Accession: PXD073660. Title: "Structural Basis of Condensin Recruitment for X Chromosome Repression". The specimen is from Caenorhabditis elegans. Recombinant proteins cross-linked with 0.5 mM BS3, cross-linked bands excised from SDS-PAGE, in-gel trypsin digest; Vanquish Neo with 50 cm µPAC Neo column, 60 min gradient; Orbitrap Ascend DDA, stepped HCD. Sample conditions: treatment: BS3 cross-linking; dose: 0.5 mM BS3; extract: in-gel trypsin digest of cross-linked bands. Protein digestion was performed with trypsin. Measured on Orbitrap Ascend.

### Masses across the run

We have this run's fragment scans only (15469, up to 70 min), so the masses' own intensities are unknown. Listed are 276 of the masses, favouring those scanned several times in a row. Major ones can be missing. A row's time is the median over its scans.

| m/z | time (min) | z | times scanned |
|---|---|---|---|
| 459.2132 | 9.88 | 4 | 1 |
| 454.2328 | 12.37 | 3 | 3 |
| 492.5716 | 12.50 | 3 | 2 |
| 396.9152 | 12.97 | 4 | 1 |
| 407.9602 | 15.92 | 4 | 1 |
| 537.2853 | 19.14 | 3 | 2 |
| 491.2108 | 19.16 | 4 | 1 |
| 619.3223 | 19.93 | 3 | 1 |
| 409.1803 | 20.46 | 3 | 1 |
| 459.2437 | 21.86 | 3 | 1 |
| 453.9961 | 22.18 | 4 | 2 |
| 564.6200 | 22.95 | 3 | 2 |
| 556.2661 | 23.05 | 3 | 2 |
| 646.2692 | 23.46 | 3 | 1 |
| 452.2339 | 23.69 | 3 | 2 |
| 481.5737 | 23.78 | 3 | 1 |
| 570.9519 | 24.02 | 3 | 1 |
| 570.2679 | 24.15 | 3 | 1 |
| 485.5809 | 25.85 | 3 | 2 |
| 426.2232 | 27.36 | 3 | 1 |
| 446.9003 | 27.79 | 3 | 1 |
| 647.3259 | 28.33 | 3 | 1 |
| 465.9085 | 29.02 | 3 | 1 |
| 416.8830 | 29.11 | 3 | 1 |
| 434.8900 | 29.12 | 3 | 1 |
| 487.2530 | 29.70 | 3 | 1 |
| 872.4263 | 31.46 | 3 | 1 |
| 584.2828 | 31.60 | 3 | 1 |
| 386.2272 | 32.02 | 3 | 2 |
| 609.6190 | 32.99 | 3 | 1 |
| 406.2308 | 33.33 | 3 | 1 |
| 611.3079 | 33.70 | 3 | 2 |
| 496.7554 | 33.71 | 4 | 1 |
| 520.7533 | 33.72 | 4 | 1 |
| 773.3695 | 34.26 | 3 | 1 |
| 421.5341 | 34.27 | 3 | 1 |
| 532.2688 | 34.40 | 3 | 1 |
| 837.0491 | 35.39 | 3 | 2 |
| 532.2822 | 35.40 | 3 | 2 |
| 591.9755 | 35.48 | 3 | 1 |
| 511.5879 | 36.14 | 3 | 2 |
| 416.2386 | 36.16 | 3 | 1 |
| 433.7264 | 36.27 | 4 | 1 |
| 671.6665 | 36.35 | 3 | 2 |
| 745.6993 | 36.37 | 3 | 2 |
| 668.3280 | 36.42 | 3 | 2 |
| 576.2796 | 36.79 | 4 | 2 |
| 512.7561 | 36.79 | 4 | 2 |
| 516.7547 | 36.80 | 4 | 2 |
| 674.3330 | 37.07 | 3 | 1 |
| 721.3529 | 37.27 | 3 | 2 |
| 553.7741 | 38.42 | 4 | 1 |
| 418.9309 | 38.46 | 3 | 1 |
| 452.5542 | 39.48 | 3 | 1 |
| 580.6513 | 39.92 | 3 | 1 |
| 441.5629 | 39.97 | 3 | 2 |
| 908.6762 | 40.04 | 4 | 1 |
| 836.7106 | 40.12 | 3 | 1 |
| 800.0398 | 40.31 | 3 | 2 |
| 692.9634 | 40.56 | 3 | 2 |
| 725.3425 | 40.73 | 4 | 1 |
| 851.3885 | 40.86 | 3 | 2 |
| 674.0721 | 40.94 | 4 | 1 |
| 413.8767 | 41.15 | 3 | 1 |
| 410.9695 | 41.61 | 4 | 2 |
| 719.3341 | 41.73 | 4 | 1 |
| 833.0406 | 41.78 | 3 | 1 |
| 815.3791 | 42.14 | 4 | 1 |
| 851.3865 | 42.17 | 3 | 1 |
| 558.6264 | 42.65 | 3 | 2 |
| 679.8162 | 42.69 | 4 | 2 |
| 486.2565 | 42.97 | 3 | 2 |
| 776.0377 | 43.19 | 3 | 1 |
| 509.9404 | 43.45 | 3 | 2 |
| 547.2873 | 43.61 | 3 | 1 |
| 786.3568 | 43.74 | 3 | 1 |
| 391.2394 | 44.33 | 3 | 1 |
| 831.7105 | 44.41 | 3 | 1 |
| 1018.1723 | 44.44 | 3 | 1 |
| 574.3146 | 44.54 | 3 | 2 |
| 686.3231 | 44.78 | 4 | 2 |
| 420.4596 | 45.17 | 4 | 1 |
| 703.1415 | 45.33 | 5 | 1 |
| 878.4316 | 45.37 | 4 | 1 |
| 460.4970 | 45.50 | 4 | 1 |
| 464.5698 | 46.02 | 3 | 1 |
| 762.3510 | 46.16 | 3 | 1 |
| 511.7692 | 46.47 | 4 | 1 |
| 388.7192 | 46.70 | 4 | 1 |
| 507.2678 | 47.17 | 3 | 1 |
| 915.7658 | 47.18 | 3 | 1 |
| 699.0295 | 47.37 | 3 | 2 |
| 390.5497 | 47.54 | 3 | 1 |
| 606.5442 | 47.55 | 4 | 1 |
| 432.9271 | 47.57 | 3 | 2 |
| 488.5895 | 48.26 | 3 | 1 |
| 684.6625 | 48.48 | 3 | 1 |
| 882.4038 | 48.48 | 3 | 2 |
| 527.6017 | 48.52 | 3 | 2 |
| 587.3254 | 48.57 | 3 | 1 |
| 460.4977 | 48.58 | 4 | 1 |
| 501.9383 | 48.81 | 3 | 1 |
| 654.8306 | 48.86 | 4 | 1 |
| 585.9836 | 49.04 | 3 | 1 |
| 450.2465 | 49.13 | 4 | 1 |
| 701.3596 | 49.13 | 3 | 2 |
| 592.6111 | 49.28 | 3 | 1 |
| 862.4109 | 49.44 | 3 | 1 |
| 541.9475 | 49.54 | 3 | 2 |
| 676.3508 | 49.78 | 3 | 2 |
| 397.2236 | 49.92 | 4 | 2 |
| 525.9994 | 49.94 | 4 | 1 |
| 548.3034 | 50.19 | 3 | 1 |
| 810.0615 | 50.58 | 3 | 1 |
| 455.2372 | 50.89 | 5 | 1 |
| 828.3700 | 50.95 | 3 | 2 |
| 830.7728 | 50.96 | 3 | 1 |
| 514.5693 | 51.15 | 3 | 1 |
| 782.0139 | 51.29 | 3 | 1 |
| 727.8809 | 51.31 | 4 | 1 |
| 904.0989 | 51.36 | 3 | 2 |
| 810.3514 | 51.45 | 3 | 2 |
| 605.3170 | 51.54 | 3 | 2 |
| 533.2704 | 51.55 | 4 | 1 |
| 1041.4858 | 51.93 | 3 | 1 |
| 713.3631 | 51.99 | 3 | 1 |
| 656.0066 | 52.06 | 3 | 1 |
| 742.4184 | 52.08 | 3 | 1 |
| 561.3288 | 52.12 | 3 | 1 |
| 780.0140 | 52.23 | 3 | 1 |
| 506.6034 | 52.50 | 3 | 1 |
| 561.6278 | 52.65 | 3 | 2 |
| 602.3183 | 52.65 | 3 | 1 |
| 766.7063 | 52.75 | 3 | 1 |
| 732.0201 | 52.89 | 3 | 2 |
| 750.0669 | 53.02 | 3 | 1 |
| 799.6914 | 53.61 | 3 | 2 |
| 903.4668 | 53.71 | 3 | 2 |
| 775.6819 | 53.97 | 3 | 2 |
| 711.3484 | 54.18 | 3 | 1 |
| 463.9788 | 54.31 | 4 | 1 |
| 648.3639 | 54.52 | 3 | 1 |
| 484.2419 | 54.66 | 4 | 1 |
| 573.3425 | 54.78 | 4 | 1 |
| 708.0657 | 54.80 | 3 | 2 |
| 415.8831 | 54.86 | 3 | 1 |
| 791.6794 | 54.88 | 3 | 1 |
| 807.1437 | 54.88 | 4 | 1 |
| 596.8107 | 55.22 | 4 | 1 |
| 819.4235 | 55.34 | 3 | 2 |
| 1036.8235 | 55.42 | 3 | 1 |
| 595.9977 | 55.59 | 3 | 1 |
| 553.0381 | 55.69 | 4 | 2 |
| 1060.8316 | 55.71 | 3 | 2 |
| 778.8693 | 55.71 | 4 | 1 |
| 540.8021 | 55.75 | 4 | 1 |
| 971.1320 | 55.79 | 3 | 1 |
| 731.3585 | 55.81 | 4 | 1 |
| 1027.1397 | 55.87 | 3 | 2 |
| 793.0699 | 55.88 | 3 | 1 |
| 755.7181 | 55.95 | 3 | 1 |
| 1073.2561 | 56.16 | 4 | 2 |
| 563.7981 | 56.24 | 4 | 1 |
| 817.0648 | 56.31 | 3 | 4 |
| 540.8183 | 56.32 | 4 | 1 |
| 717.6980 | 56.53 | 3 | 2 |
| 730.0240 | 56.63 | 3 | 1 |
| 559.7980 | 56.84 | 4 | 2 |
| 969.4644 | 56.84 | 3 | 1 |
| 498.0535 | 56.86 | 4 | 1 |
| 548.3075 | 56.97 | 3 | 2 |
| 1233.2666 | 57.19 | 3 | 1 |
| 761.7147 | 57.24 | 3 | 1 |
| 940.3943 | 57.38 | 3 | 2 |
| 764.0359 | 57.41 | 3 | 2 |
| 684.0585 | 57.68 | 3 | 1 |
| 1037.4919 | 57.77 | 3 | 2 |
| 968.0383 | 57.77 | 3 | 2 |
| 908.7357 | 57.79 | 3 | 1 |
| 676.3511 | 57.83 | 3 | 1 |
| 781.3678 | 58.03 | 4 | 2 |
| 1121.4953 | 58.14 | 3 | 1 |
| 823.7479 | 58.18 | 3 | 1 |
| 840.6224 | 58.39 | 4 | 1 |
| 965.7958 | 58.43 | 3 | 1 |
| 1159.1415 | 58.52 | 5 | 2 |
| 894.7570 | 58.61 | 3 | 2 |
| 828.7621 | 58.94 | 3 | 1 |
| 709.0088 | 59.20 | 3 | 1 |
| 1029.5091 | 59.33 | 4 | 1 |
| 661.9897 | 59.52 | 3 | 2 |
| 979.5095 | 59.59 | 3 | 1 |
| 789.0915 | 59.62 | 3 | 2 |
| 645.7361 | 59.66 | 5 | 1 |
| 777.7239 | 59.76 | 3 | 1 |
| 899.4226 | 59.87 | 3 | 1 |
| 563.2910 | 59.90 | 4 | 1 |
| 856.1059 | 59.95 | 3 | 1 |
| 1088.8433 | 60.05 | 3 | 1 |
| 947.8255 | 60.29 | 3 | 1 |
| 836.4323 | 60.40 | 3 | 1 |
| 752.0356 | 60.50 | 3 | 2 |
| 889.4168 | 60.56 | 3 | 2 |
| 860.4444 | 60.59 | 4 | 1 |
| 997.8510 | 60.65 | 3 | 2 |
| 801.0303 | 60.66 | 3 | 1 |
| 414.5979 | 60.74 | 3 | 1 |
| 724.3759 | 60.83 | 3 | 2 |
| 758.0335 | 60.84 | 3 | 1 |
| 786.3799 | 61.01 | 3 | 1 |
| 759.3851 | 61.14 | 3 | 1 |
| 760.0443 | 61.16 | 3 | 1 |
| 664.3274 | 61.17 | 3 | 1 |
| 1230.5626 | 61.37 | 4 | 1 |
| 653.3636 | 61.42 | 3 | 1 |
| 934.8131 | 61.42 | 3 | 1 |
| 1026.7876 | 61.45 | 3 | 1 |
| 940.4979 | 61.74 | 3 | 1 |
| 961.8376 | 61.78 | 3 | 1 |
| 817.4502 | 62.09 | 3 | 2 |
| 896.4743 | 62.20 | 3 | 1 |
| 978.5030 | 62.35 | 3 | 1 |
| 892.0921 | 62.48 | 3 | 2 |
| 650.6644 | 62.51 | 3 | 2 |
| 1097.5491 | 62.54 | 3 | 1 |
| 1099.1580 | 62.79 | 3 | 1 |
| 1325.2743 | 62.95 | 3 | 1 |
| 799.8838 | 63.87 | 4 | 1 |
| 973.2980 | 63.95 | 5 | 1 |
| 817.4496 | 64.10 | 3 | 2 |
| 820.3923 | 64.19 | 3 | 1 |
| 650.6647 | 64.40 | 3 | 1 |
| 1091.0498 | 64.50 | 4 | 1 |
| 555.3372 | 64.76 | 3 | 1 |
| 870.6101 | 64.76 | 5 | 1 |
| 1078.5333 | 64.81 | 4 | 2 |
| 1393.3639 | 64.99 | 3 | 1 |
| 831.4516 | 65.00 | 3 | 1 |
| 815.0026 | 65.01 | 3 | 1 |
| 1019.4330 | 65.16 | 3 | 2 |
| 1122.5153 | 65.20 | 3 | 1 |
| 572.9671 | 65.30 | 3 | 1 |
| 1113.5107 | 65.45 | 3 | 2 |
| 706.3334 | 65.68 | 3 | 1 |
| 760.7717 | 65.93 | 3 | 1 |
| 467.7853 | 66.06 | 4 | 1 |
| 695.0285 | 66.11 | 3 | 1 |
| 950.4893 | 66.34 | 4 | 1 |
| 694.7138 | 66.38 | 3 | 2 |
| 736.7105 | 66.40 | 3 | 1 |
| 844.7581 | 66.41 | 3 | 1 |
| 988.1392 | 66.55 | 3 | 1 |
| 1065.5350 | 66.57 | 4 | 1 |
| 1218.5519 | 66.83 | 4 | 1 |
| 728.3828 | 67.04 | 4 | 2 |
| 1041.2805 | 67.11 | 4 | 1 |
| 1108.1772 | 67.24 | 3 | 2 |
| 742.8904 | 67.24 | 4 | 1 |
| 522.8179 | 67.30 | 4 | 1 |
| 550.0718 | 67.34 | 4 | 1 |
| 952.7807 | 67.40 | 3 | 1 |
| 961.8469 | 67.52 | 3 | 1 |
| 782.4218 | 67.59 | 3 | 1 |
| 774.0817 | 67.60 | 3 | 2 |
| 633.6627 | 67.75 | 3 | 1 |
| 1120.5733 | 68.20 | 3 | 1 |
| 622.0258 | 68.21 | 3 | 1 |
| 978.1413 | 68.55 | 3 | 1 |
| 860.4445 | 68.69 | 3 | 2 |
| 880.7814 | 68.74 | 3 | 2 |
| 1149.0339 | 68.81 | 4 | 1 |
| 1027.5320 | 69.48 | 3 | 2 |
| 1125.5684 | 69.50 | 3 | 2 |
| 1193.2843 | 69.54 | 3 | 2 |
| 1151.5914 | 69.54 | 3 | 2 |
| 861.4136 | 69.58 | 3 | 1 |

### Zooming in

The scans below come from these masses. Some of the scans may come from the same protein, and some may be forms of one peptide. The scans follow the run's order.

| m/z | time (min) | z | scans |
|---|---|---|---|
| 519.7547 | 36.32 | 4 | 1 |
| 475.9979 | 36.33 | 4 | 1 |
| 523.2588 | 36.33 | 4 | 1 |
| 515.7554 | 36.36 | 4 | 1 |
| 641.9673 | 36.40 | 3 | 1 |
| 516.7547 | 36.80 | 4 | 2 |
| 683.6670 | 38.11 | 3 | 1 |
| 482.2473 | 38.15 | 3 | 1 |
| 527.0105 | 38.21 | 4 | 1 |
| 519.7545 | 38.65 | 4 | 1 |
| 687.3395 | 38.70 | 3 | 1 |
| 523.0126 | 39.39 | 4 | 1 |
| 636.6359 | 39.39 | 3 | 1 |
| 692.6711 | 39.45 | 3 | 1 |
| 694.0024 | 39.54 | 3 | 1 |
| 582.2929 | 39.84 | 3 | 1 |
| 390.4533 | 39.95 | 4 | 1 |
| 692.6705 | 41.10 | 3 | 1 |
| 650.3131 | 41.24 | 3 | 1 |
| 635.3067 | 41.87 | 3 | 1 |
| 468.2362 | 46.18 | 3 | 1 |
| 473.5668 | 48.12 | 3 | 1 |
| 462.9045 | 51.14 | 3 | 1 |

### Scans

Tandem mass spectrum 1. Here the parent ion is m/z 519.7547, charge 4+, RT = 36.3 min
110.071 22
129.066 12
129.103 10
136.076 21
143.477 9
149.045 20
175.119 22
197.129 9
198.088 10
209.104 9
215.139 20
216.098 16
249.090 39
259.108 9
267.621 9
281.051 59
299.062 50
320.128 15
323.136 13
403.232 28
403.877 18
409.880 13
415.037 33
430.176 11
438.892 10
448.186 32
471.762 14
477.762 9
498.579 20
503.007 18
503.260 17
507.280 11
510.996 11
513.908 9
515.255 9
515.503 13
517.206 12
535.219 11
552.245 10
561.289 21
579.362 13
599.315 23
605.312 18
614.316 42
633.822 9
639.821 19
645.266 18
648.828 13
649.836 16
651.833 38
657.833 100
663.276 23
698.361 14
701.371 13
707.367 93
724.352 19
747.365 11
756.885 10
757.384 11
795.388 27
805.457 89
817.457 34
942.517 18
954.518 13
Fragment ions: nothing assigned
Best candidate: no confident match

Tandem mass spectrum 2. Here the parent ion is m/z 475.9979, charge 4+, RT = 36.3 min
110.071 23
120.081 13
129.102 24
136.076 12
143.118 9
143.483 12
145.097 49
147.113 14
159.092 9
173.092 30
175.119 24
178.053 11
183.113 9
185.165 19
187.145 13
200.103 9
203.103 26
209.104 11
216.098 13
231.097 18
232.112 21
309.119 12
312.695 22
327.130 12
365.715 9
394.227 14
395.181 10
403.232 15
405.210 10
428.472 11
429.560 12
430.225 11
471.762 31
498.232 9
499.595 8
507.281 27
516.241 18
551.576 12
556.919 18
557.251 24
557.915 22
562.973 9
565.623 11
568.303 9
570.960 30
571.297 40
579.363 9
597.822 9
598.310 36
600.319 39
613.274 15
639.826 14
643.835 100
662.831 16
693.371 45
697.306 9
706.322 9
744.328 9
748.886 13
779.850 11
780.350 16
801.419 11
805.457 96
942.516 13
Fragment ions: 643.835 (y10^2) | 805.457 (y6) | 145.097 (a2) | 693.371 (y11^2) | 600.319 (y9^2) | 471.762 (y7^2) | 173.092 (b2) | 507.281 (y8^2) | 175.119 (y1) | 110.071 (Imm-H) | 516.241 (b5) | 403.232 (y6^2) | 394.227 (y6-H2O^2) | 216.098 (int(QS)) | 748.886 (y12-NH3^2) | 942.516 (y7) | 429.560 (y10^3) | 136.076 (Imm-Y) | 209.104 (int(AH)) | 395.181 (int(WAH)) | 579.363 (y4) | 159.092 (Imm-W) | 498.232 (b5-H2O) | 200.103 (int(AQ))
Best candidate: TAQSQVSWAHPEYIKR (high, 99%)
Source protein: Zinc finger protein sdc-3 (sdc-3, P34706)

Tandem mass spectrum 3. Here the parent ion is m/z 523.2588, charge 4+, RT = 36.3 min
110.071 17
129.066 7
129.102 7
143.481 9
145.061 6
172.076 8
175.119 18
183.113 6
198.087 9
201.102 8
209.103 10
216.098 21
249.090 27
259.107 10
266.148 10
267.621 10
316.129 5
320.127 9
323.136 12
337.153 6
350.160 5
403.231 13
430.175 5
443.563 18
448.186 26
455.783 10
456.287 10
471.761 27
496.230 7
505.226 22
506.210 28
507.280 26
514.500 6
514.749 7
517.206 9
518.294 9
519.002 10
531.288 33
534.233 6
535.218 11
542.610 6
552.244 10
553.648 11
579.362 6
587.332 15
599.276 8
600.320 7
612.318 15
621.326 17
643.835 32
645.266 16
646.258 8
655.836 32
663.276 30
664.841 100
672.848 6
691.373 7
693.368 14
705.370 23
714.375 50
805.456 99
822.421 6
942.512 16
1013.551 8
Fragment ions: nothing assigned
Best candidate: no peptide assigned

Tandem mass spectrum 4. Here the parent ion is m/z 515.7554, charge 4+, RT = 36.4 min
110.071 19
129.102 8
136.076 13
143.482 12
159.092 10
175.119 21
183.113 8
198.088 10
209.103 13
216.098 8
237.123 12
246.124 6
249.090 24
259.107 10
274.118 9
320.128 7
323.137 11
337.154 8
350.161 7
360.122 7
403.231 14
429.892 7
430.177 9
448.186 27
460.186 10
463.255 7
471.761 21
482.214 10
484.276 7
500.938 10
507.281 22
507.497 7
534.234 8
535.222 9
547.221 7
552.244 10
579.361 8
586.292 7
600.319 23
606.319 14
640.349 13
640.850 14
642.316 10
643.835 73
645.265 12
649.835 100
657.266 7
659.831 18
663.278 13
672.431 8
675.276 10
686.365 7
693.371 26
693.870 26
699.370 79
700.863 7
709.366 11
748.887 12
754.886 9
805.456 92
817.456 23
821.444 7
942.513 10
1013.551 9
Relative to scan 2, this peptide measures about 159.03 Da heavier. Shared peaks include that scan's y6, y6^2, y7, y7^2, y8^2, y9^2, y10^2 and y11^2. Moved by the same mass: that scan's b5 to 675.276 (b6 here).
Fragment ions: 805.456 (y6) | 643.835 (y10^2) | 693.870 (y11^2+i) | 693.371 (y11^2) | 600.319 (y9^2) | 507.281 (y8^2) | 175.119 (y1) | 471.761 (y7^2) | 110.071 (Imm-H) | 403.231 (y6^2) | 136.076 (Imm-Y) | 748.887 (y12-NH3^2) | 460.186 (b4) | 942.513 (y7) | 482.214 (int(SWAH)) | 159.092 (Imm-W) | 675.276 (b6) | 1013.551 (y8) | 579.361 (y4) | 547.221 (b5) | 657.266 (b6-H2O)
Best candidate: [Formyl]-MTAQSQVSWAHPEYIKR (medium, 75%); else MT[Formyl]AQSQVSWAHPEYIKR (very low, 10%)
Positional isomers that this scan does not fully resolve.
Source protein: Zinc finger protein sdc-3 (sdc-3, P34706)

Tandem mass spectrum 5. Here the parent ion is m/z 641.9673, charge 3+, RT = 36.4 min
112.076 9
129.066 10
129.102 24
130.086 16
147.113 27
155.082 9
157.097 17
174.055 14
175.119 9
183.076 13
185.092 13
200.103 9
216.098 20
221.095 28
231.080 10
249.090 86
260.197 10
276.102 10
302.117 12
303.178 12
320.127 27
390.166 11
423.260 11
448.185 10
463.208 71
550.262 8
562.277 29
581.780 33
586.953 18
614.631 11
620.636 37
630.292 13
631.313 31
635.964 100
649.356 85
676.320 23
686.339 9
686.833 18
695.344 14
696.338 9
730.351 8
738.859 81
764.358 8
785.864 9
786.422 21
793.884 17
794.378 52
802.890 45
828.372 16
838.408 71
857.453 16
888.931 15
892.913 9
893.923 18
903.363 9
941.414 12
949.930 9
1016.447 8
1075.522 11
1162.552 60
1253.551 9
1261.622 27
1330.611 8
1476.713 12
Fragment ions: 635.964 (precursor-H2O^3) | 249.090 (b2) | 649.356 (y5) | 738.859 (y12^2) | 838.408 (y14^2) | 1162.552 (y9) | 794.378 (y13-NH3^2) | 802.890 (y13^2) | 620.636 (precursor-CH4SO^3) | 581.780 (y9^2) | 631.313 (y10^2) | 221.095 (a2) | 147.113 (y1) | 320.127 (b3) | 1261.622 (y10) | 129.102 (y1-H2O) | 786.422 (y6) | 216.098 (int(QS)) | 686.833 (y11-NH3^2) | 793.884 (y13-H2O^2) | 130.086 (y1-NH3) | 857.453 (y7) | 888.931 (y15^2) | 695.344 (y11^2) | 185.092 (b2-CH4SO) | 1476.713 (y12) | 302.117 (b3-H2O) | 390.166 (int(PEY)) | 423.260 (y3) | 1075.522 (y8) | 448.185 (b4) | 231.080 (b2-H2O) | 260.197 (y2) | 200.103 (int(AQ)) | 686.339 (y11-H2O^2) | 730.351 (y12-NH3^2)
Best candidate: M[Oxidation]TAQSQVSW[Dioxidation]AHPEYIK (fairly high, 90%)
Source protein: Zinc finger protein sdc-3 (sdc-3, P34706)

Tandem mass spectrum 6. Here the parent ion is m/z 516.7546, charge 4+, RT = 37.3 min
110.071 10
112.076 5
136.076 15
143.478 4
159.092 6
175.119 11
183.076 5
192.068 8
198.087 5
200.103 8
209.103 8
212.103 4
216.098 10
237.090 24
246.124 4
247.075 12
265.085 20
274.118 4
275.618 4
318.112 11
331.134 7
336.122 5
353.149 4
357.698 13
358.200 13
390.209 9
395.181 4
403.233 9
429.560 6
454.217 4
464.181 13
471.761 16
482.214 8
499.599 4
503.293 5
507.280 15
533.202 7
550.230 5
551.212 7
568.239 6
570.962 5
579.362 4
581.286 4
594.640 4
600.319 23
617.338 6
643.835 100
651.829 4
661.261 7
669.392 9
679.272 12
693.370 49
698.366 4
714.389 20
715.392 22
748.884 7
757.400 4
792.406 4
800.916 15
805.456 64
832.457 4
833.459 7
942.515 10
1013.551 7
Compared with scan 2, this peptide measures about 163.03 Da heavier. The peaks in common include that scan's y6^2, y7, y7^2, y8^2, y9^2, y10^2, y10^3 and y11^2. Moved by the same mass: scan 2's b2 to 336.122 (b3 here), b5 to 679.272 (b6 here).
Fragment ions: 643.835 (y10^2) | 805.456 (y6) | 693.370 (y11^2) | 237.090 (a2) | 600.319 (y9^2) | 265.085 (b2) | 471.761 (y7^2) | 136.076 (Imm-Y) | 507.280 (y8^2) | 800.916 (y13^2) | 464.181 (b4) | 679.272 (b6) | 247.075 (b2-H2O) | 318.112 (b3-H2O) | 175.119 (y1) | 216.098 (int(QS)) | 942.515 (y7) | 110.071 (Imm-H) | 403.233 (y6^2) | 200.103 (int(AQ)) | 209.103 (int(AH)) | 482.214 (int(SWAH)) | 551.212 (b5) | 1013.551 (y8) | 533.202 (b5-H2O) | 748.884 (y12-NH3^2) | 661.261 (b6-H2O) | 159.092 (Imm-W) | 429.560 (y10^3) | 198.087 (int(QS-H2O)) | 336.122 (b3) | 246.124 (int(SW-CO)) | 757.400 (y12^2) | 792.406 (y13-NH3^2) | 395.181 (int(WAH)) | 274.118 (int(SW)) | 579.362 (y4)
Best candidate: M[Dioxidation]TAQSQVSWAHPEYIKR (fairly high, 90%)
Source protein: Zinc finger protein sdc-3 (sdc-3, P34706)

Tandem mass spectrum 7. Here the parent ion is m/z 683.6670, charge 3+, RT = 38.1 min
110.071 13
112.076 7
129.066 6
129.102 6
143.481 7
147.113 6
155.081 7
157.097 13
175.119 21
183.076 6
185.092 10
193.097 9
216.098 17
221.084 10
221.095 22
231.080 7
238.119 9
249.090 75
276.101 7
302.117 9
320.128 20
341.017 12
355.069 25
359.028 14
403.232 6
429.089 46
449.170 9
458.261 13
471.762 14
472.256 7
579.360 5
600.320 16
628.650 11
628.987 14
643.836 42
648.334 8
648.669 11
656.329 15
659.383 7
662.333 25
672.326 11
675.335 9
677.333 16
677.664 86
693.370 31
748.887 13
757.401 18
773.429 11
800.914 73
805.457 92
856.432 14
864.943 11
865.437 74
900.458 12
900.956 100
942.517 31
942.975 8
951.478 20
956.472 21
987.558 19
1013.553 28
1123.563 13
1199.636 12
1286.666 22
Relative to scan 6, this peptide measures about 15.01 Da lighter. The peaks in common include that scan's y7, y7^2, y8, y9^2, y10^2, y11^2, y12^2 and y13^2. Shifted by that mass: scan 6's b4 to 449.170.
Fragment ions: 900.956 (y15^2) | 805.457 (y6) | 677.664 (precursor-H2O^3) | 249.090 (b2) | 865.437 (y14^2) | 800.914 (y13^2) | 643.836 (y10^2) | 942.517 (y7) | 693.370 (y11^2) | 1013.553 (y8) | 662.333 (precursor-CH4SO^3) | 221.095 (a2) | 1286.666 (y10) | 175.119 (y1) | 320.128 (b3) | 951.478 (y16^2) | 757.401 (y12^2) | 216.098 (int(SQ)) | 600.320 (y9^2) | 856.432 (y14-H2O^2) | 471.762 (y7^2) | 110.071 (Imm-H) | 748.887 (y12-NH3^2) | 1199.636 (y9) | 185.092 (b2-CH4SO) | 302.117 (b3-H2O) | 449.170 (b4) | 231.080 (b2-H2O) | 403.232 (y6^2) | 579.360 (y4)
Best candidate: M[Oxidation]TAQ[Deamidated]SQVSWAHPEYIKR (high, 99%)
Source protein: Zinc finger protein sdc-3 (sdc-3, P34706)

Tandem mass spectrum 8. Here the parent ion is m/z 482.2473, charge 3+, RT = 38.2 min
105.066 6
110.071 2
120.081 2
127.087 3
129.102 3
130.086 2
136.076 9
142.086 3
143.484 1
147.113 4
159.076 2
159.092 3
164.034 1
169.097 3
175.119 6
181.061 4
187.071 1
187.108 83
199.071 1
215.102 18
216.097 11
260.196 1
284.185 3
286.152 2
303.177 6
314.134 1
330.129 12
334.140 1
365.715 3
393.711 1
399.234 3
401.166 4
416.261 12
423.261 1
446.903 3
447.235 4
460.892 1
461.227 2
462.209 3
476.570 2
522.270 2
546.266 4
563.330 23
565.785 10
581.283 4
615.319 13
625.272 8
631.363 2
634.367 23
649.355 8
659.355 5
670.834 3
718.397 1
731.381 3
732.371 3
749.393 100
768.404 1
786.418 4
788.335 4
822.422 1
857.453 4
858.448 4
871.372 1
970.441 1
Against scan 5, this peptide measures about 479.16 Da lighter. Shared peaks include that scan's y1, y2, y3, y5, y6 and y7.
Fragment ions: 615.319 (y10^2) | 216.097 (b2) | 565.785 (y9^2) | 136.076 (Imm-Y) | 649.355 (y5) | 858.448 (y7+i) | 857.453 (y7) | 147.113 (y1) | 786.418 (y6) | 129.102 (y1-H2O) | 670.834 (y11-NH3^2) | 159.092 (Imm-W) | 522.270 (y8^2) | 130.086 (y1-NH3) | 110.071 (Imm-H) | 476.570 (precursor-NH3^3) | 768.404 (y6-H2O) | 260.196 (y2) | 423.261 (y3) | 199.071 (b2-NH3) | 393.711 (y6^2)
Best candidate: SQVSWAHPEYIK (high, 99%)
Source protein: Zinc finger protein sdc-3 (sdc-3, P34706)

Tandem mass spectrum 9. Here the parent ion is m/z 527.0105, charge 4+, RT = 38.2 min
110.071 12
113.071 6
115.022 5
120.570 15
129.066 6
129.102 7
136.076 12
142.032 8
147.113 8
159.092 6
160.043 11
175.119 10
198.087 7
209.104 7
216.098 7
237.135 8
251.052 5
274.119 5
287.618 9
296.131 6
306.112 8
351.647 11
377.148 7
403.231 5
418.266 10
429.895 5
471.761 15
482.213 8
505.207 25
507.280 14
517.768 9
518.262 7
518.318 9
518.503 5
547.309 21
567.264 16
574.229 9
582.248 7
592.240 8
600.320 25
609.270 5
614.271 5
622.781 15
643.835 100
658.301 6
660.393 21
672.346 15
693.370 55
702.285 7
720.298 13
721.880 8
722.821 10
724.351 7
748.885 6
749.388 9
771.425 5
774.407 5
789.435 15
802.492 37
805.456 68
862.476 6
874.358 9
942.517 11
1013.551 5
Compared with scan 7, the neutral mass is about 56.03 Da heavier. Recurring here: that scan's y6, y6^2, y7, y7^2, y8, y9^2, y10^2 and y11^2. Moved by the same mass: scan 7's b4 to 505.207.
Fragment ions: 643.835 (y10^2) | 805.456 (y6) | 693.370 (y11^2) | 505.207 (b4) | 600.320 (y9^2) | 471.761 (y7^2) | 507.280 (y8^2) | 720.298 (b6) | 136.076 (Imm-Y) | 110.071 (Imm-H) | 942.517 (y7) | 175.119 (y1) | 574.229 (b5-H2O) | 749.388 (y12-NH3^2+i) | 482.213 (int(SWAH)) | 306.112 (b2) | 592.240 (b5) | 198.087 (int(QS-H2O)) | 216.098 (int(QS)) | 702.285 (b6-H2O) | 209.104 (int(AH)) | 377.148 (b3) | 159.092 (Imm-W) | 748.885 (y12-NH3^2) | 274.119 (int(SW)) | 1013.551 (y8) | 403.231 (y6^2)
Best candidate: [Carbamidomethyl]-M[Oxidation]TAQSQVSWAHPEYIKR (medium, 70%)
Source protein: Zinc finger protein sdc-3 (sdc-3, P34706), if the peptide is right

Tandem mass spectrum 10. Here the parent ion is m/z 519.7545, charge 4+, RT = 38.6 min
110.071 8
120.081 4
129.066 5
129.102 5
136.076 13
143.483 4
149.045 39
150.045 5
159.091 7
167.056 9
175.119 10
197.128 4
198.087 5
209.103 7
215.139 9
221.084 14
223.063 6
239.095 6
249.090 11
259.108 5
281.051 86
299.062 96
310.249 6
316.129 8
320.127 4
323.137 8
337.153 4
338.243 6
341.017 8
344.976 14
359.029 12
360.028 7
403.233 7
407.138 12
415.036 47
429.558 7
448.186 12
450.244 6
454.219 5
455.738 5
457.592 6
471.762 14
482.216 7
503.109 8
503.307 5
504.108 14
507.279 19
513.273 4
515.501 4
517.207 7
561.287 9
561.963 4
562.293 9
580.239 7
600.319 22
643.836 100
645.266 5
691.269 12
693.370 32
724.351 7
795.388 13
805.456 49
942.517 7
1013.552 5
Relative to scan 7, the neutral mass is about 27.01 Da heavier. Recurring here: scan 7's y6, y6^2, y7, y7^2, y8, y9^2, y10^2 and y11^2.
Fragment ions: 643.836 (y10^2) | 805.456 (y6) | 693.370 (y11^2) | 600.319 (y9^2) | 507.279 (y8^2) | 471.762 (y7^2) | 136.076 (Imm-Y) | 448.186 (b4) | 691.269 (b6) | 249.090 (b2) | 175.119 (y1) | 110.071 (Imm-H) | 429.558 (y10^3) | 482.216 (int(SWAH)) | 159.091 (Imm-W) | 942.517 (y7) | 403.233 (y6^2) | 1013.552 (y8) | 320.127 (b3) | 515.501 (precursor-NH3^4)
Best candidate: M[Oxidation]TAQS[Formyl]QVSWAHPEYIKR (medium, 80%)
Source protein: Zinc finger protein sdc-3 (sdc-3, P34706), if the peptide is right

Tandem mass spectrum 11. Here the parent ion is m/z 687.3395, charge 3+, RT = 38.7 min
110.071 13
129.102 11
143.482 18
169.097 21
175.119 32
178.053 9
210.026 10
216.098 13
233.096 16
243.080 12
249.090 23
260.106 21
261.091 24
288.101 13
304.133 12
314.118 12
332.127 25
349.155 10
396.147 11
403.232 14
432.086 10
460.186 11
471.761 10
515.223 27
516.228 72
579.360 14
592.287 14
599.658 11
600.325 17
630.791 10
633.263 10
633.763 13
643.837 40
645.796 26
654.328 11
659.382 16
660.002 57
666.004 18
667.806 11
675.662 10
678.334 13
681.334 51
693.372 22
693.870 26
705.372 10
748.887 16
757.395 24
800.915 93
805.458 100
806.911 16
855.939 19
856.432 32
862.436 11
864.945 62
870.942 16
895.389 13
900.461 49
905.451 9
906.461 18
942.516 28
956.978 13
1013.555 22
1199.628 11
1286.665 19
Relative to scan 6, this peptide measures about 3.99 Da lighter. Shared peaks include that scan's y7, y7^2, y8, y9^2, y10^2, y11^2, y12^2 and y13^2. Shifted by that mass: that scan's b2 to 261.091, b3 to 332.127, b4 to 460.186.
Fragment ions: 805.458 (y6) | 800.915 (y13^2) | 864.945 (y14^2) | 681.334 (precursor-H2O^3) | 900.461 (y15^2) | 643.837 (y10^2) | 856.432 (y14-NH3^2) | 175.119 (y1) | 942.516 (y7) | 693.870 (y11^2+i) | 332.127 (b3) | 757.395 (y12^2) | 261.091 (b2) | 693.372 (y11^2) | 1013.555 (y8) | 1286.665 (y10) | 855.939 (y14-H2O^2) | 600.325 (y9^2) | 748.887 (y12-NH3^2) | 233.096 (a2) | 403.232 (y6^2) | 579.360 (y4) | 110.071 (Imm-H) | 216.098 (int(QS)) | 314.118 (b3-H2O) | 304.133 (a3) | 243.080 (b2-H2O) | 1199.628 (y9) | 460.186 (b4) | 667.806 (b12-H2O^2) | 471.761 (y7^2)
Best candidate: [Formyl]-MTAQSQVSWAHPEYIKR (low, 55%); else MT[Formyl]AQSQVSWAHPEYIKR (very low, 35%)
Positional isomers that this scan does not fully resolve.
Source protein: Zinc finger protein sdc-3 (sdc-3, P34706)

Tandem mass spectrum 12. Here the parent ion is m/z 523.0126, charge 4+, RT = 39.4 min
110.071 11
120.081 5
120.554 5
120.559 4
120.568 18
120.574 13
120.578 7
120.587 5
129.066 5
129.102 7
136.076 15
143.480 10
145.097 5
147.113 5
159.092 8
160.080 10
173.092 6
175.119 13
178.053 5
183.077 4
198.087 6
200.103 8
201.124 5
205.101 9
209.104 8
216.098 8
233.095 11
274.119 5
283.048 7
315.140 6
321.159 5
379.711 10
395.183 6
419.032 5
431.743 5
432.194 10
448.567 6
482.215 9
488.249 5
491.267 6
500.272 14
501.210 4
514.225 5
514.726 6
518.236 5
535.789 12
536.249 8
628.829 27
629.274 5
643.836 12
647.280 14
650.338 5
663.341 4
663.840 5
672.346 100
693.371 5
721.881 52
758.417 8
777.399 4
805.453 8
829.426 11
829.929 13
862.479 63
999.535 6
Fragment ions: 672.346 (y10^2) | 862.479 (y6) | 721.881 (y11^2) | 628.829 (y9^2) | 136.076 (Imm-Y) | 500.272 (y7^2) | 647.280 (b6) | 175.119 (y1) | 829.929 (y13^2+i) | 535.789 (y8^2) | 829.426 (y13^2) | 110.071 (Imm-H) | 233.095 (b2) | 432.194 (b4) | 205.101 (a2) | 482.215 (int(SWAH)) | 209.104 (int(AH)) | 200.103 (int(AQ)) | 159.092 (Imm-W) | 216.098 (int(QS)) | 999.535 (y7) | 491.267 (y7-H2O^2) | 198.087 (int(QS-H2O)) | 395.183 (int(WAH)) | 448.567 (y10^3) | 173.092 (int(TA)) | 145.097 (int(TA-CO)) | 431.743 (y6^2) | 274.119 (int(SW)) | 629.274 (b6-H2O) | 663.840 (y10-H2O^2+i) | 663.341 (y10-H2O^2) | 777.399 (y12-NH3^2) | 501.210 (b5-H2O)
Best candidate: MTAQSQVSWAHPEYIK[Carbamidomethyl]R (low, 55%); else MTAQSQVSWAHPE[Carbamidomethyl]YIKR (very low, 15%)
Positional isomers that this scan does not fully resolve.
Source protein: Zinc finger protein sdc-3 (sdc-3, P34706), if the peptide is right

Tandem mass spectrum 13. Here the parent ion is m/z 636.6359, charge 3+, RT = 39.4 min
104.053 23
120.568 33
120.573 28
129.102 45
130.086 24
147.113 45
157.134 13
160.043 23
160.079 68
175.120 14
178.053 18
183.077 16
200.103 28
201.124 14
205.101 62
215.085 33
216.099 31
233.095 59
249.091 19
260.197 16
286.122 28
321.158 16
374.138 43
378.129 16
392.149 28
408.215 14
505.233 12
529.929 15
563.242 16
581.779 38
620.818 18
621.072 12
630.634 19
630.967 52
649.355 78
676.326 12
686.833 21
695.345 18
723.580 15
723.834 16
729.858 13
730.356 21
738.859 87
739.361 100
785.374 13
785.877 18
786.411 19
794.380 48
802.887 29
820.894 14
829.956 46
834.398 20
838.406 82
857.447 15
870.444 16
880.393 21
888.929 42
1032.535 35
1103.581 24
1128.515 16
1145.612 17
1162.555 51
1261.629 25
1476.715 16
Relative to scan 5, the neutral mass is about 15.99 Da lighter. Recurring here: scan 5's y9^2, y10, y11^2, y12, y12^2, y13^2, y14^2 and y15^2. Shifted by that mass: that scan's b2 to 233.095.
Fragment ions: 739.361 (y12^2+i) | 738.859 (y12^2) | 838.406 (y14^2) | 649.355 (y5) | 205.101 (a2) | 233.095 (b2) | 630.967 (precursor-NH3^3) | 1162.555 (y9) | 794.380 (y13-NH3^2) | 147.113 (y1) | 129.102 (y1-H2O) | 888.929 (y15^2) | 581.779 (y9^2) | 215.085 (b2-H2O) | 216.099 (int(QS)) | 802.887 (y13^2) | 200.103 (int(AQ)) | 286.122 (b3-H2O) | 1261.629 (y10) | 130.086 (y1-NH3) | 104.053 (Imm-M) | 686.833 (y11-NH3^2) | 730.356 (y12-H2O^2+i) | 630.634 (precursor-H2O^3) | 786.411 (y6) | 695.345 (y11^2) | 1476.715 (y12) | 260.197 (y2) | 857.447 (y7) | 729.858 (y12-H2O^2)
Best candidate: MTAQSQVSW[Dioxidation]AHPEYIK (fairly high, 90%)
Source protein: Zinc finger protein sdc-3 (sdc-3, P34706)

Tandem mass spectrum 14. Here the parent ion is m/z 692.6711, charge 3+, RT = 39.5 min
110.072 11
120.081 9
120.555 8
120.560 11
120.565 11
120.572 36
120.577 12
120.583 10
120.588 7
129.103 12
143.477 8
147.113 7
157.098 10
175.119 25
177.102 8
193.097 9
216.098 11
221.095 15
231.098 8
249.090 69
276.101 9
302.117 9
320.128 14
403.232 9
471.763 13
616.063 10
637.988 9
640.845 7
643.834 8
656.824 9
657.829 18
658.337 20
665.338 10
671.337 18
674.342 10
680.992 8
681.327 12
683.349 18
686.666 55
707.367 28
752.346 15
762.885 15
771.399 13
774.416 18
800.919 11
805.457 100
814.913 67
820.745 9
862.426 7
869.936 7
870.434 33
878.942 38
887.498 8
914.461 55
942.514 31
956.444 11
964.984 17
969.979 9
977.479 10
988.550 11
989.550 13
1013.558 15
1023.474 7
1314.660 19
Against scan 7, the neutral mass is about 27.01 Da heavier. Recurring here: that scan's b2, b3, y1, y6, y6^2, y7, y7^2 and y8. Moved by the same mass, divided by the ion's charge: scan 7's y14^2 to 878.942, y15^2 to 914.461, y16^2 to 964.984.
Fragment ions: 805.457 (y6) | 249.090 (b2) | 814.913 (y13^2) | 914.461 (y15^2) | 686.666 (precursor-H2O^3) | 878.942 (y14^2) | 870.434 (y14-NH3^2) | 942.514 (y7) | 707.367 (y11^2) | 175.119 (y1) | 658.337 (y10^2+i) | 1314.660 (y10) | 657.829 (y10^2) | 671.337 (precursor-CH4SO^3) | 964.984 (y16^2) | 221.095 (a2) | 762.885 (y12-NH3^2) | 1013.558 (y8) | 320.128 (b3) | 771.399 (y12^2) | 471.763 (y7^2) | 110.072 (Imm-H) | 216.098 (int(QS)) | 302.117 (b3-H2O) | 403.232 (y6^2) | 869.936 (y14-H2O^2)
Best candidate: M[Oxidation]TAQSQVS[Formyl]WAHPEYIKR (fairly high, 85%)
Source protein: Zinc finger protein sdc-3 (sdc-3, P34706)

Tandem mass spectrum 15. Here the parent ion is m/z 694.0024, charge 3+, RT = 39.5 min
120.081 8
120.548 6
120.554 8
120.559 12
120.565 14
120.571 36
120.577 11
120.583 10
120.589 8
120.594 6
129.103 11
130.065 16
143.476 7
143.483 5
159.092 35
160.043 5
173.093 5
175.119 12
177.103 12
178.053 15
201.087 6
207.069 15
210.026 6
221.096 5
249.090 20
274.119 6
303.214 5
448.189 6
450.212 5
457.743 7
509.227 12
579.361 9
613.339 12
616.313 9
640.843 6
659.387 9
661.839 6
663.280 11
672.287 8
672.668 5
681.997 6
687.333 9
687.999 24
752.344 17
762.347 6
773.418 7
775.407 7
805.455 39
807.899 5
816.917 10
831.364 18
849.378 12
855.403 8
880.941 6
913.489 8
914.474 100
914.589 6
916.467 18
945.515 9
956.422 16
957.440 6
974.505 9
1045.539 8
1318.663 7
Fragment ions: nothing assigned
Best candidate: no confident match

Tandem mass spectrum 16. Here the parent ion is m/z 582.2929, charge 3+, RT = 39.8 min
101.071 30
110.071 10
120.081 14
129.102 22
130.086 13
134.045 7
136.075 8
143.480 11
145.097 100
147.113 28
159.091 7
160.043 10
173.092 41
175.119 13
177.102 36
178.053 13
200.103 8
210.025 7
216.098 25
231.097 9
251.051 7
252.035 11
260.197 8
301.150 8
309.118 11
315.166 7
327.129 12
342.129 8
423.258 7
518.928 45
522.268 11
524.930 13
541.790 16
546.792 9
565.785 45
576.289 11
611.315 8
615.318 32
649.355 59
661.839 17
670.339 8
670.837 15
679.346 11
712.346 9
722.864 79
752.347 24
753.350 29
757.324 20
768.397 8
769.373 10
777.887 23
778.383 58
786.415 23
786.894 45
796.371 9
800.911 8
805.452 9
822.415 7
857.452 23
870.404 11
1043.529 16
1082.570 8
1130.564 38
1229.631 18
Compared with scan 2, the neutral mass is about 156.11 Da lighter. The peaks in common include scan 2's b2. Moved by the same mass, divided by the ion's charge: scan 2's y4 to 423.258 (y3 here), y6 to 649.355 (y5 here), y7 to 786.415 (y6 here), y9^2 to 522.268 (y8^2 here), y10^2 to 565.785 (y9^2 here).
Fragment ions: 145.097 (a2) | 722.864 (y12^2) | 649.355 (y5) | 778.383 (y13-NH3^2) | 565.785 (y9^2) | 786.894 (y13^2) | 173.092 (b2) | 1130.564 (y9) | 101.071 (Imm-Q) | 147.113 (y1) | 216.098 (int(QS)) | 857.452 (y7) | 777.887 (y13-H2O^2) | 786.415 (y6) | 129.102 (y1-H2O) | 1229.631 (y10) | 1043.529 (y8) | 670.837 (y11-NH3^2) | 130.086 (y1-NH3) | 524.930 (y13^3) | 870.404 (b8-H2O) | 522.268 (y8^2) | 679.346 (y11^2) | 576.289 (precursor-H2O^3) | 110.071 (Imm-H) | 260.197 (y2) | 670.339 (y11-H2O^2) | 768.397 (y6-H2O) | 136.075 (Imm-Y) | 200.103 (int(AQ)) | 301.150 (b3) | 423.258 (y3) | 822.415 (y14^2) | 159.091 (Imm-W) | 315.166 (int(SQV))
Best candidate: TAQSQVSWAHPEYIK (high, 99%)
Source protein: Zinc finger protein sdc-3 (sdc-3, P34706)

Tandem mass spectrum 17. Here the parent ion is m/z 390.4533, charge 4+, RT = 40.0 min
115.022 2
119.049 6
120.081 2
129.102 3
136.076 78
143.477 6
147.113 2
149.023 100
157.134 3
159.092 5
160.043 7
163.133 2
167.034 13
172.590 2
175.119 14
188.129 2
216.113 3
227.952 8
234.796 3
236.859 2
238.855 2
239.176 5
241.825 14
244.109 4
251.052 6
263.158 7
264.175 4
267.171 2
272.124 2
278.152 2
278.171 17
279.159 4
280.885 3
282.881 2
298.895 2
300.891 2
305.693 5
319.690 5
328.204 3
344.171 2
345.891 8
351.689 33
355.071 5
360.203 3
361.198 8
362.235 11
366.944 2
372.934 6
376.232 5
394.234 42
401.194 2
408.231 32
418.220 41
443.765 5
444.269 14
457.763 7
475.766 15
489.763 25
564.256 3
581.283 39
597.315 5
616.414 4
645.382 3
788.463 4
Fragment ions: 136.076 (Imm-Y) | 418.220 (y3) | 581.283 (y4) | 351.689 (b5^2) | 408.231 (b6^2) | 489.763 (b7^2) | 278.171 (b4^2) | 175.119 (y1) | 361.198 (y2) | 159.092 (Imm-W) | 244.109 (int(GW)) | 234.796 (b5^3) | 564.256 (y4-NH3) | 216.113 (int(GW-CO)) | 172.590 (y2-NH3^2) | 344.171 (y2-NH3) | 401.194 (y3-NH3)
Best candidate: RRLEM[Oxidation]IYYGWR (high, 99%)
Source protein: Zinc finger protein sdc-3 (sdc-3, P34706)

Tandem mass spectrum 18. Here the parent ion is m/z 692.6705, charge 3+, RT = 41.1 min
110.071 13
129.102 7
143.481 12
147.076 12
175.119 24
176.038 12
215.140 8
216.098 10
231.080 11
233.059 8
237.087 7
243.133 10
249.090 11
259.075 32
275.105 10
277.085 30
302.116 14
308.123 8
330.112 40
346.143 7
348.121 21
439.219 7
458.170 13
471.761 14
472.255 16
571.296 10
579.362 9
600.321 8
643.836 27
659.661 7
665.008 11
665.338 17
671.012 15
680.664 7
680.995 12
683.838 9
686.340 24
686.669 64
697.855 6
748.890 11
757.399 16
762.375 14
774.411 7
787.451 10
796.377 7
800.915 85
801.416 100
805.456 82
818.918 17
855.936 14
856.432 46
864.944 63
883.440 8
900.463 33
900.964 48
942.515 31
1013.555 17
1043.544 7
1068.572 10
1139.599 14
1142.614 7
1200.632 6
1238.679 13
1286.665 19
Same precursor as scan 14, but 2 min later. A modification may sit on another residue here, which would move the fragments between the two sites. The peaks in common include scan 14's y1, y6, y7, y7^2 and y8.
Fragment ions: 801.416 (y13^2+i) | 800.915 (y13^2) | 805.456 (y6) | 686.669 (precursor-H2O^3) | 864.944 (y14^2) | 900.964 (y15^2+i) | 856.432 (y14-NH3^2) | 330.112 (b3-H2O) | 900.463 (y15^2) | 259.075 (b2-H2O) | 942.515 (y7) | 277.085 (b2) | 643.836 (y10^2) | 175.119 (y1) | 348.121 (b3) | 1286.665 (y10) | 1013.555 (y8) | 757.399 (y12^2) | 855.936 (y14-H2O^2) | 471.761 (y7^2) | 110.071 (Imm-H) | 458.170 (b4-H2O) | 176.038 (b1) | 748.890 (y12-NH3^2) | 249.090 (a2) | 787.451 (y6-H2O) | 216.098 (int(QS)) | 579.362 (y4) | 600.321 (y9^2)
Best candidate: [Formyl]-M[Oxidation]TAQSQVSWAHPEYIKR (medium, 75%); else M[Oxidation]T[Formyl]AQSQVSWAHPEYIKR (very low, 10%)
Positional isomers that this scan does not fully resolve.
Source protein: Zinc finger protein sdc-3 (sdc-3, P34706)

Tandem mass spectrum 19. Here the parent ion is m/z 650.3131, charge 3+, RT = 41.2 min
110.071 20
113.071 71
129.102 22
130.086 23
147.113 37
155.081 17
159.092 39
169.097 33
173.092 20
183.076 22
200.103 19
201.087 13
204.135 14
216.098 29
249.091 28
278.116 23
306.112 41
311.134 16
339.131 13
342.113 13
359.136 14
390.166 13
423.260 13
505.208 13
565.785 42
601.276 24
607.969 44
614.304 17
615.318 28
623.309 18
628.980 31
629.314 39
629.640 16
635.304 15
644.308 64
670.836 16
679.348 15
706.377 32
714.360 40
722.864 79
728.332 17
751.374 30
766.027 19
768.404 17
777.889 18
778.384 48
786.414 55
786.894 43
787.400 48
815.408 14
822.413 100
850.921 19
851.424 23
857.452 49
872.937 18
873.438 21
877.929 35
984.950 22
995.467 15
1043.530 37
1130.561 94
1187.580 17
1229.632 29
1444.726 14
Compared with scan 5, the neutral mass is about 25.04 Da heavier. Recurring here: scan 5's y1, y3, y6 and y7.
Fragment ions: 822.413 (y14^2) | 1130.561 (y9) | 722.864 (y12^2) | 644.308 (precursor-H2O^3) | 786.414 (y6) | 857.452 (y7) | 787.400 (y13^2+i) | 778.384 (y13-NH3^2) | 786.894 (y13^2) | 565.785 (y9^2) | 306.112 (b2) | 159.092 (Imm-W) | 629.314 (precursor-CH4SO^3+i) | 147.113 (y1) | 1043.530 (y8) | 628.980 (precursor-CH4SO^3) | 1229.632 (y10) | 216.098 (int(QS)) | 615.318 (y10^2) | 278.116 (a2) | 130.086 (y1-NH3) | 129.102 (y1-H2O) | 873.438 (y15^2+i) | 173.092 (int(TA)) | 110.071 (Imm-H) | 200.103 (int(AQ)) | 777.889 (y13-H2O^2) | 872.937 (y15^2) | 155.081 (int(TA-H2O)) | 768.404 (y6-H2O) | 670.836 (y11-NH3^2) | 679.348 (y11^2) | 1444.726 (y12) | 359.136 (b3-H2O) | 390.166 (int(PEY)) | 505.208 (b4) | 423.260 (y3)
Best candidate: [Carbamidomethyl]-M[Oxidation]TAQSQVSWAHPEYIK (fairly high, 85%)
Source protein: Zinc finger protein sdc-3 (sdc-3, P34706)

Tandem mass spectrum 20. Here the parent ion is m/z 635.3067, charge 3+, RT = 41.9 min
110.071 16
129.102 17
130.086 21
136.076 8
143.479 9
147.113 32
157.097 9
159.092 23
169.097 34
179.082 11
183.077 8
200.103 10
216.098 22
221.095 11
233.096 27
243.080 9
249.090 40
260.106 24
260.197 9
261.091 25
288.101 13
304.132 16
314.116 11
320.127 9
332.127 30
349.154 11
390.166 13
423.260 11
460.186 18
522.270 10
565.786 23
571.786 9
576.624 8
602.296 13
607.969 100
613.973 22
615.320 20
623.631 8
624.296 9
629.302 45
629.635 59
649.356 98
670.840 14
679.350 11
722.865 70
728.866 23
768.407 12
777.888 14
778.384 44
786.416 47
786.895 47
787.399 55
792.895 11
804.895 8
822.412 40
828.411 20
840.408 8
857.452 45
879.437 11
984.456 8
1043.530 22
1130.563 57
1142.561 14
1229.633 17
Compared with scan 13, this peptide measures about 3.99 Da lighter. Recurring here: that scan's y1, y2, y5, y6 and y7.
Fragment ions: 649.356 (y5) | 722.865 (y12^2) | 629.635 (precursor-NH3^3) | 1130.563 (y9) | 787.399 (y13^2+i) | 786.895 (y13^2) | 786.416 (y6) | 857.452 (y7) | 629.302 (precursor-H2O^3) | 778.384 (y13-NH3^2) | 822.412 (y14^2) | 147.113 (y1) | 332.127 (b3) | 233.096 (a2) | 261.091 (b2) | 565.786 (y9^2) | 159.092 (Imm-W) | 216.098 (int(QS)) | 1043.530 (y8) | 130.086 (y1-NH3) | 615.320 (y10^2) | 460.186 (b4) | 1229.633 (y10) | 129.102 (y1-H2O) | 110.071 (Imm-H) | 304.132 (a3) | 670.840 (y11-NH3^2) | 777.888 (y13-H2O^2) | 390.166 (int(PEY)) | 768.407 (y6-H2O) | 679.350 (y11^2) | 423.260 (y3) | 314.116 (b3-H2O) | 522.270 (y8^2) | 200.103 (int(AQ)) | 243.080 (b2-H2O) | 260.197 (y2) | 136.076 (Imm-Y)
Best candidate: [Formyl]-MTAQSQVSWAHPEYIK (low, 50%); else MT[Formyl]AQSQVSWAHPEYIK (very low, 35%)
Positional isomers that this scan does not fully resolve.
Source protein: Zinc finger protein sdc-3 (sdc-3, P34706)

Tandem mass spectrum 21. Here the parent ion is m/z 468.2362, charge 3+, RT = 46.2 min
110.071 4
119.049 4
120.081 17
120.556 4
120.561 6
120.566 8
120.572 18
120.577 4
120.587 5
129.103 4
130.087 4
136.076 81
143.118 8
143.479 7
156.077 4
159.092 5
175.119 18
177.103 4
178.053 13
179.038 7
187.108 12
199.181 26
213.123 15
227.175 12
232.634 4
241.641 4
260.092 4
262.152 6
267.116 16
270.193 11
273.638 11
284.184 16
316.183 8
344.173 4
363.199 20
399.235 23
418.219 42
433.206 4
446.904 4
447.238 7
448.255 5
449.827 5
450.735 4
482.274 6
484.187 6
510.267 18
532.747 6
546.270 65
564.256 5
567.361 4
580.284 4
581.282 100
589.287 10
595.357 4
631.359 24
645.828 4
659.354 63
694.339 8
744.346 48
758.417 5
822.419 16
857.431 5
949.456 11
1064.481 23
Relative to scan 17, this peptide measures about 156.10 Da lighter. Recurring here: that scan's y1, y3 and y4. Shifted by that mass, divided by the ion's charge: scan 17's b5^2 to 273.638 (b4^2 here).
Fragment ions: 581.282 (y4) | 136.076 (Imm-Y) | 546.270 (b4) | 659.354 (b5) | 744.346 (y5) | 418.219 (y3) | 631.359 (a5) | 399.235 (b3) | 175.119 (y1) | 822.419 (b6) | 270.193 (b2) | 273.638 (b4^2) | 447.238 (precursor-CH4SO^3+i) | 482.274 (b4-CH4SO) | 857.431 (y6) | 758.417 (b6-CH4SO) | 159.092 (Imm-W) | 564.256 (y4-NH3) | 446.904 (precursor-CH4SO^3) | 344.173 (y2-NH3) | 595.357 (b5-CH4SO)
Best candidate: RLEM[Oxidation]IYYGWR (high, 99%)
Source protein: Zinc finger protein sdc-3 (sdc-3, P34706)

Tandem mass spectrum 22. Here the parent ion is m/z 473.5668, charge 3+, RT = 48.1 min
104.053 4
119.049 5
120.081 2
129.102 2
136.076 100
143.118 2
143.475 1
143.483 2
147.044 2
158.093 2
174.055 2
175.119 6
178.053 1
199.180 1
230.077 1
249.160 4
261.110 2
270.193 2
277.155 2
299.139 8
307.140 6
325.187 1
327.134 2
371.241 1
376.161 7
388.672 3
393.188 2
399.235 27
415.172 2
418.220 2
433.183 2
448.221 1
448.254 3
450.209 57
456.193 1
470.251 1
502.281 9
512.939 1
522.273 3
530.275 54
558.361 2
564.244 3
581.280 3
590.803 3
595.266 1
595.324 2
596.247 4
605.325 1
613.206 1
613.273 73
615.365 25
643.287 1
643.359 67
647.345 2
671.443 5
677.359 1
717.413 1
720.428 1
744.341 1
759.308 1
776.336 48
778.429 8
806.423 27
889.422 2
Against scan 21, the neutral mass is about 15.99 Da heavier. Recurring here: scan 21's b2, b3 and y1.
Fragment ions: 136.076 (Imm-Y) | 613.273 (y4) | 643.359 (b5) | 450.209 (y3) | 530.275 (b4) | 776.336 (y5) | 806.423 (b6) | 399.235 (b3) | 615.365 (a5) | 502.281 (a4) | 299.139 (int(YY-CO)) | 778.429 (a6) | 376.161 (y2-NH3) | 175.119 (y1) | 307.140 (y4^2) | 104.053 (Imm-M) | 249.160 (int(IY-CO)) | 596.247 (y4-NH3) | 388.672 (y5^2) | 277.155 (int(IY)) | 270.193 (b2) | 158.093 (y1-NH3) | 433.183 (y3-NH3) | 889.422 (y6) | 327.134 (int(YY)) | 393.188 (y2) | 371.241 (a3) | 759.308 (y5-NH3) | 595.266 (y4-H2O)
Best candidate: RLEMIYYGW[Dioxidation]R (fairly high, 90%)
Source protein: Zinc finger protein sdc-3 (sdc-3, P34706)

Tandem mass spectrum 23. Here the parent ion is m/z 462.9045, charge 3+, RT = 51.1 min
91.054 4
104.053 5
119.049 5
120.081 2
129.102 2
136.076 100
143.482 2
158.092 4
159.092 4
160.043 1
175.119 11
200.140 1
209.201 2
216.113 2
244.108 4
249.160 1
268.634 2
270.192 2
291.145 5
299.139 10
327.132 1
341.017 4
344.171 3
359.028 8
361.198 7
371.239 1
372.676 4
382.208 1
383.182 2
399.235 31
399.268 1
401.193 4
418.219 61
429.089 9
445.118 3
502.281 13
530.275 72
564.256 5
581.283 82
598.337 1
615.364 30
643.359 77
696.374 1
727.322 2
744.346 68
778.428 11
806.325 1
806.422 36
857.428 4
Compared with scan 21, this peptide measures about 16.00 Da lighter. Recurring here: scan 21's b2, b3, y1, y3, y4, y5 and y6. Moved by the same mass: scan 21's b4 to 530.275, b5 to 643.359, b6 to 806.422.
Fragment ions: 136.076 (Imm-Y) | 581.283 (y4) | 643.359 (b5) | 530.275 (b4) | 744.346 (y5) | 418.219 (y3) | 806.422 (b6) | 399.235 (b3) | 615.364 (a5) | 502.281 (a4) | 778.428 (a6) | 175.119 (y1) | 299.139 (int(YY-CO)) | 361.198 (y2) | 291.145 (y4^2) | 564.256 (y4-NH3) | 104.053 (Imm-M) | 401.193 (y3-NH3) | 372.676 (y5^2) | 159.092 (Imm-W) | 857.428 (y6) | 244.108 (int(GW)) | 158.092 (y1-NH3) | 344.171 (y2-NH3) | 216.113 (int(GW-CO)) | 270.192 (b2) | 727.322 (y5-NH3) | 382.208 (b3-NH3) | 327.132 (int(YY)) | 371.239 (a3)
Best candidate: RLEMIYYGWR (high, 99%)
Source protein: Zinc finger protein sdc-3 (sdc-3, P34706)

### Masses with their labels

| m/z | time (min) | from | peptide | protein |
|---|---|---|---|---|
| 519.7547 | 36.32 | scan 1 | unknown | - |
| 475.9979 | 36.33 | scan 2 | TAQSQVSWAHPEYIKR | sdc-3 |
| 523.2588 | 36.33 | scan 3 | unknown | - |
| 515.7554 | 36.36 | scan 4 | [Formyl]-MTAQSQVSWAHPEYIKR (site uncertain) | sdc-3 |
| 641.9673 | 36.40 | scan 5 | M[Oxidation]TAQSQVSW[Dioxidation]AHPEYIK | sdc-3 |
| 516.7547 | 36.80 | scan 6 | M[Dioxidation]TAQSQVSWAHPEYIKR | sdc-3 |
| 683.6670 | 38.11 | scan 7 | M[Oxidation]TAQ[Deamidated]SQVSWAHPEYIKR | sdc-3 |
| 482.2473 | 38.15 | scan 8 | SQVSWAHPEYIK | sdc-3 |
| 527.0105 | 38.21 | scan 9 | [Carbamidomethyl]-M[Oxidation]TAQSQVSWAHPEYIKR (uncertain) | sdc-3, if the peptide is right |
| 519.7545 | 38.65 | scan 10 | M[Oxidation]TAQS[Formyl]QVSWAHPEYIKR (uncertain) | sdc-3, if the peptide is right |
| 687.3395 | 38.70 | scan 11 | [Formyl]-MTAQSQVSWAHPEYIKR (site uncertain) | sdc-3 |
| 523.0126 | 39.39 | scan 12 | MTAQSQVSWAHPEYIK[Carbamidomethyl]R (uncertain) | sdc-3, if the peptide is right |
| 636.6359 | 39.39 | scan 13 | MTAQSQVSW[Dioxidation]AHPEYIK | sdc-3 |
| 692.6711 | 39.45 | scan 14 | M[Oxidation]TAQSQVS[Formyl]WAHPEYIKR | sdc-3 |
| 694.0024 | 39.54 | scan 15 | unknown | - |
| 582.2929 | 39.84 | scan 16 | TAQSQVSWAHPEYIK | sdc-3 |
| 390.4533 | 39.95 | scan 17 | RRLEM[Oxidation]IYYGWR | sdc-3 |
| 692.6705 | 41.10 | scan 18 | [Formyl]-M[Oxidation]TAQSQVSWAHPEYIKR (site uncertain) | sdc-3 |
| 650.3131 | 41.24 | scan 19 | [Carbamidomethyl]-M[Oxidation]TAQSQVSWAHPEYIK | sdc-3 |
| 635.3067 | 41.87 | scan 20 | [Formyl]-MTAQSQVSWAHPEYIK (site uncertain) | sdc-3 |
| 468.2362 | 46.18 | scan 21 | RLEM[Oxidation]IYYGWR | sdc-3 |
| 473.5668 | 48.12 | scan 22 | RLEMIYYGW[Dioxidation]R | sdc-3 |
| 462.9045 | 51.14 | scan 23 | RLEMIYYGWR | sdc-3 |

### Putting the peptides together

- Scans 2, 4, 5, 6, 7, 8, 11, 13, 14, 16, 17, 18, 19, 20, 21, 22 and 23: 7 peptides of Zinc finger protein sdc-3 (sdc-3, P34706). These scans cover residues 1964-1990 of its 2150 residues. Scans 9, 10 and 12 may belong here too.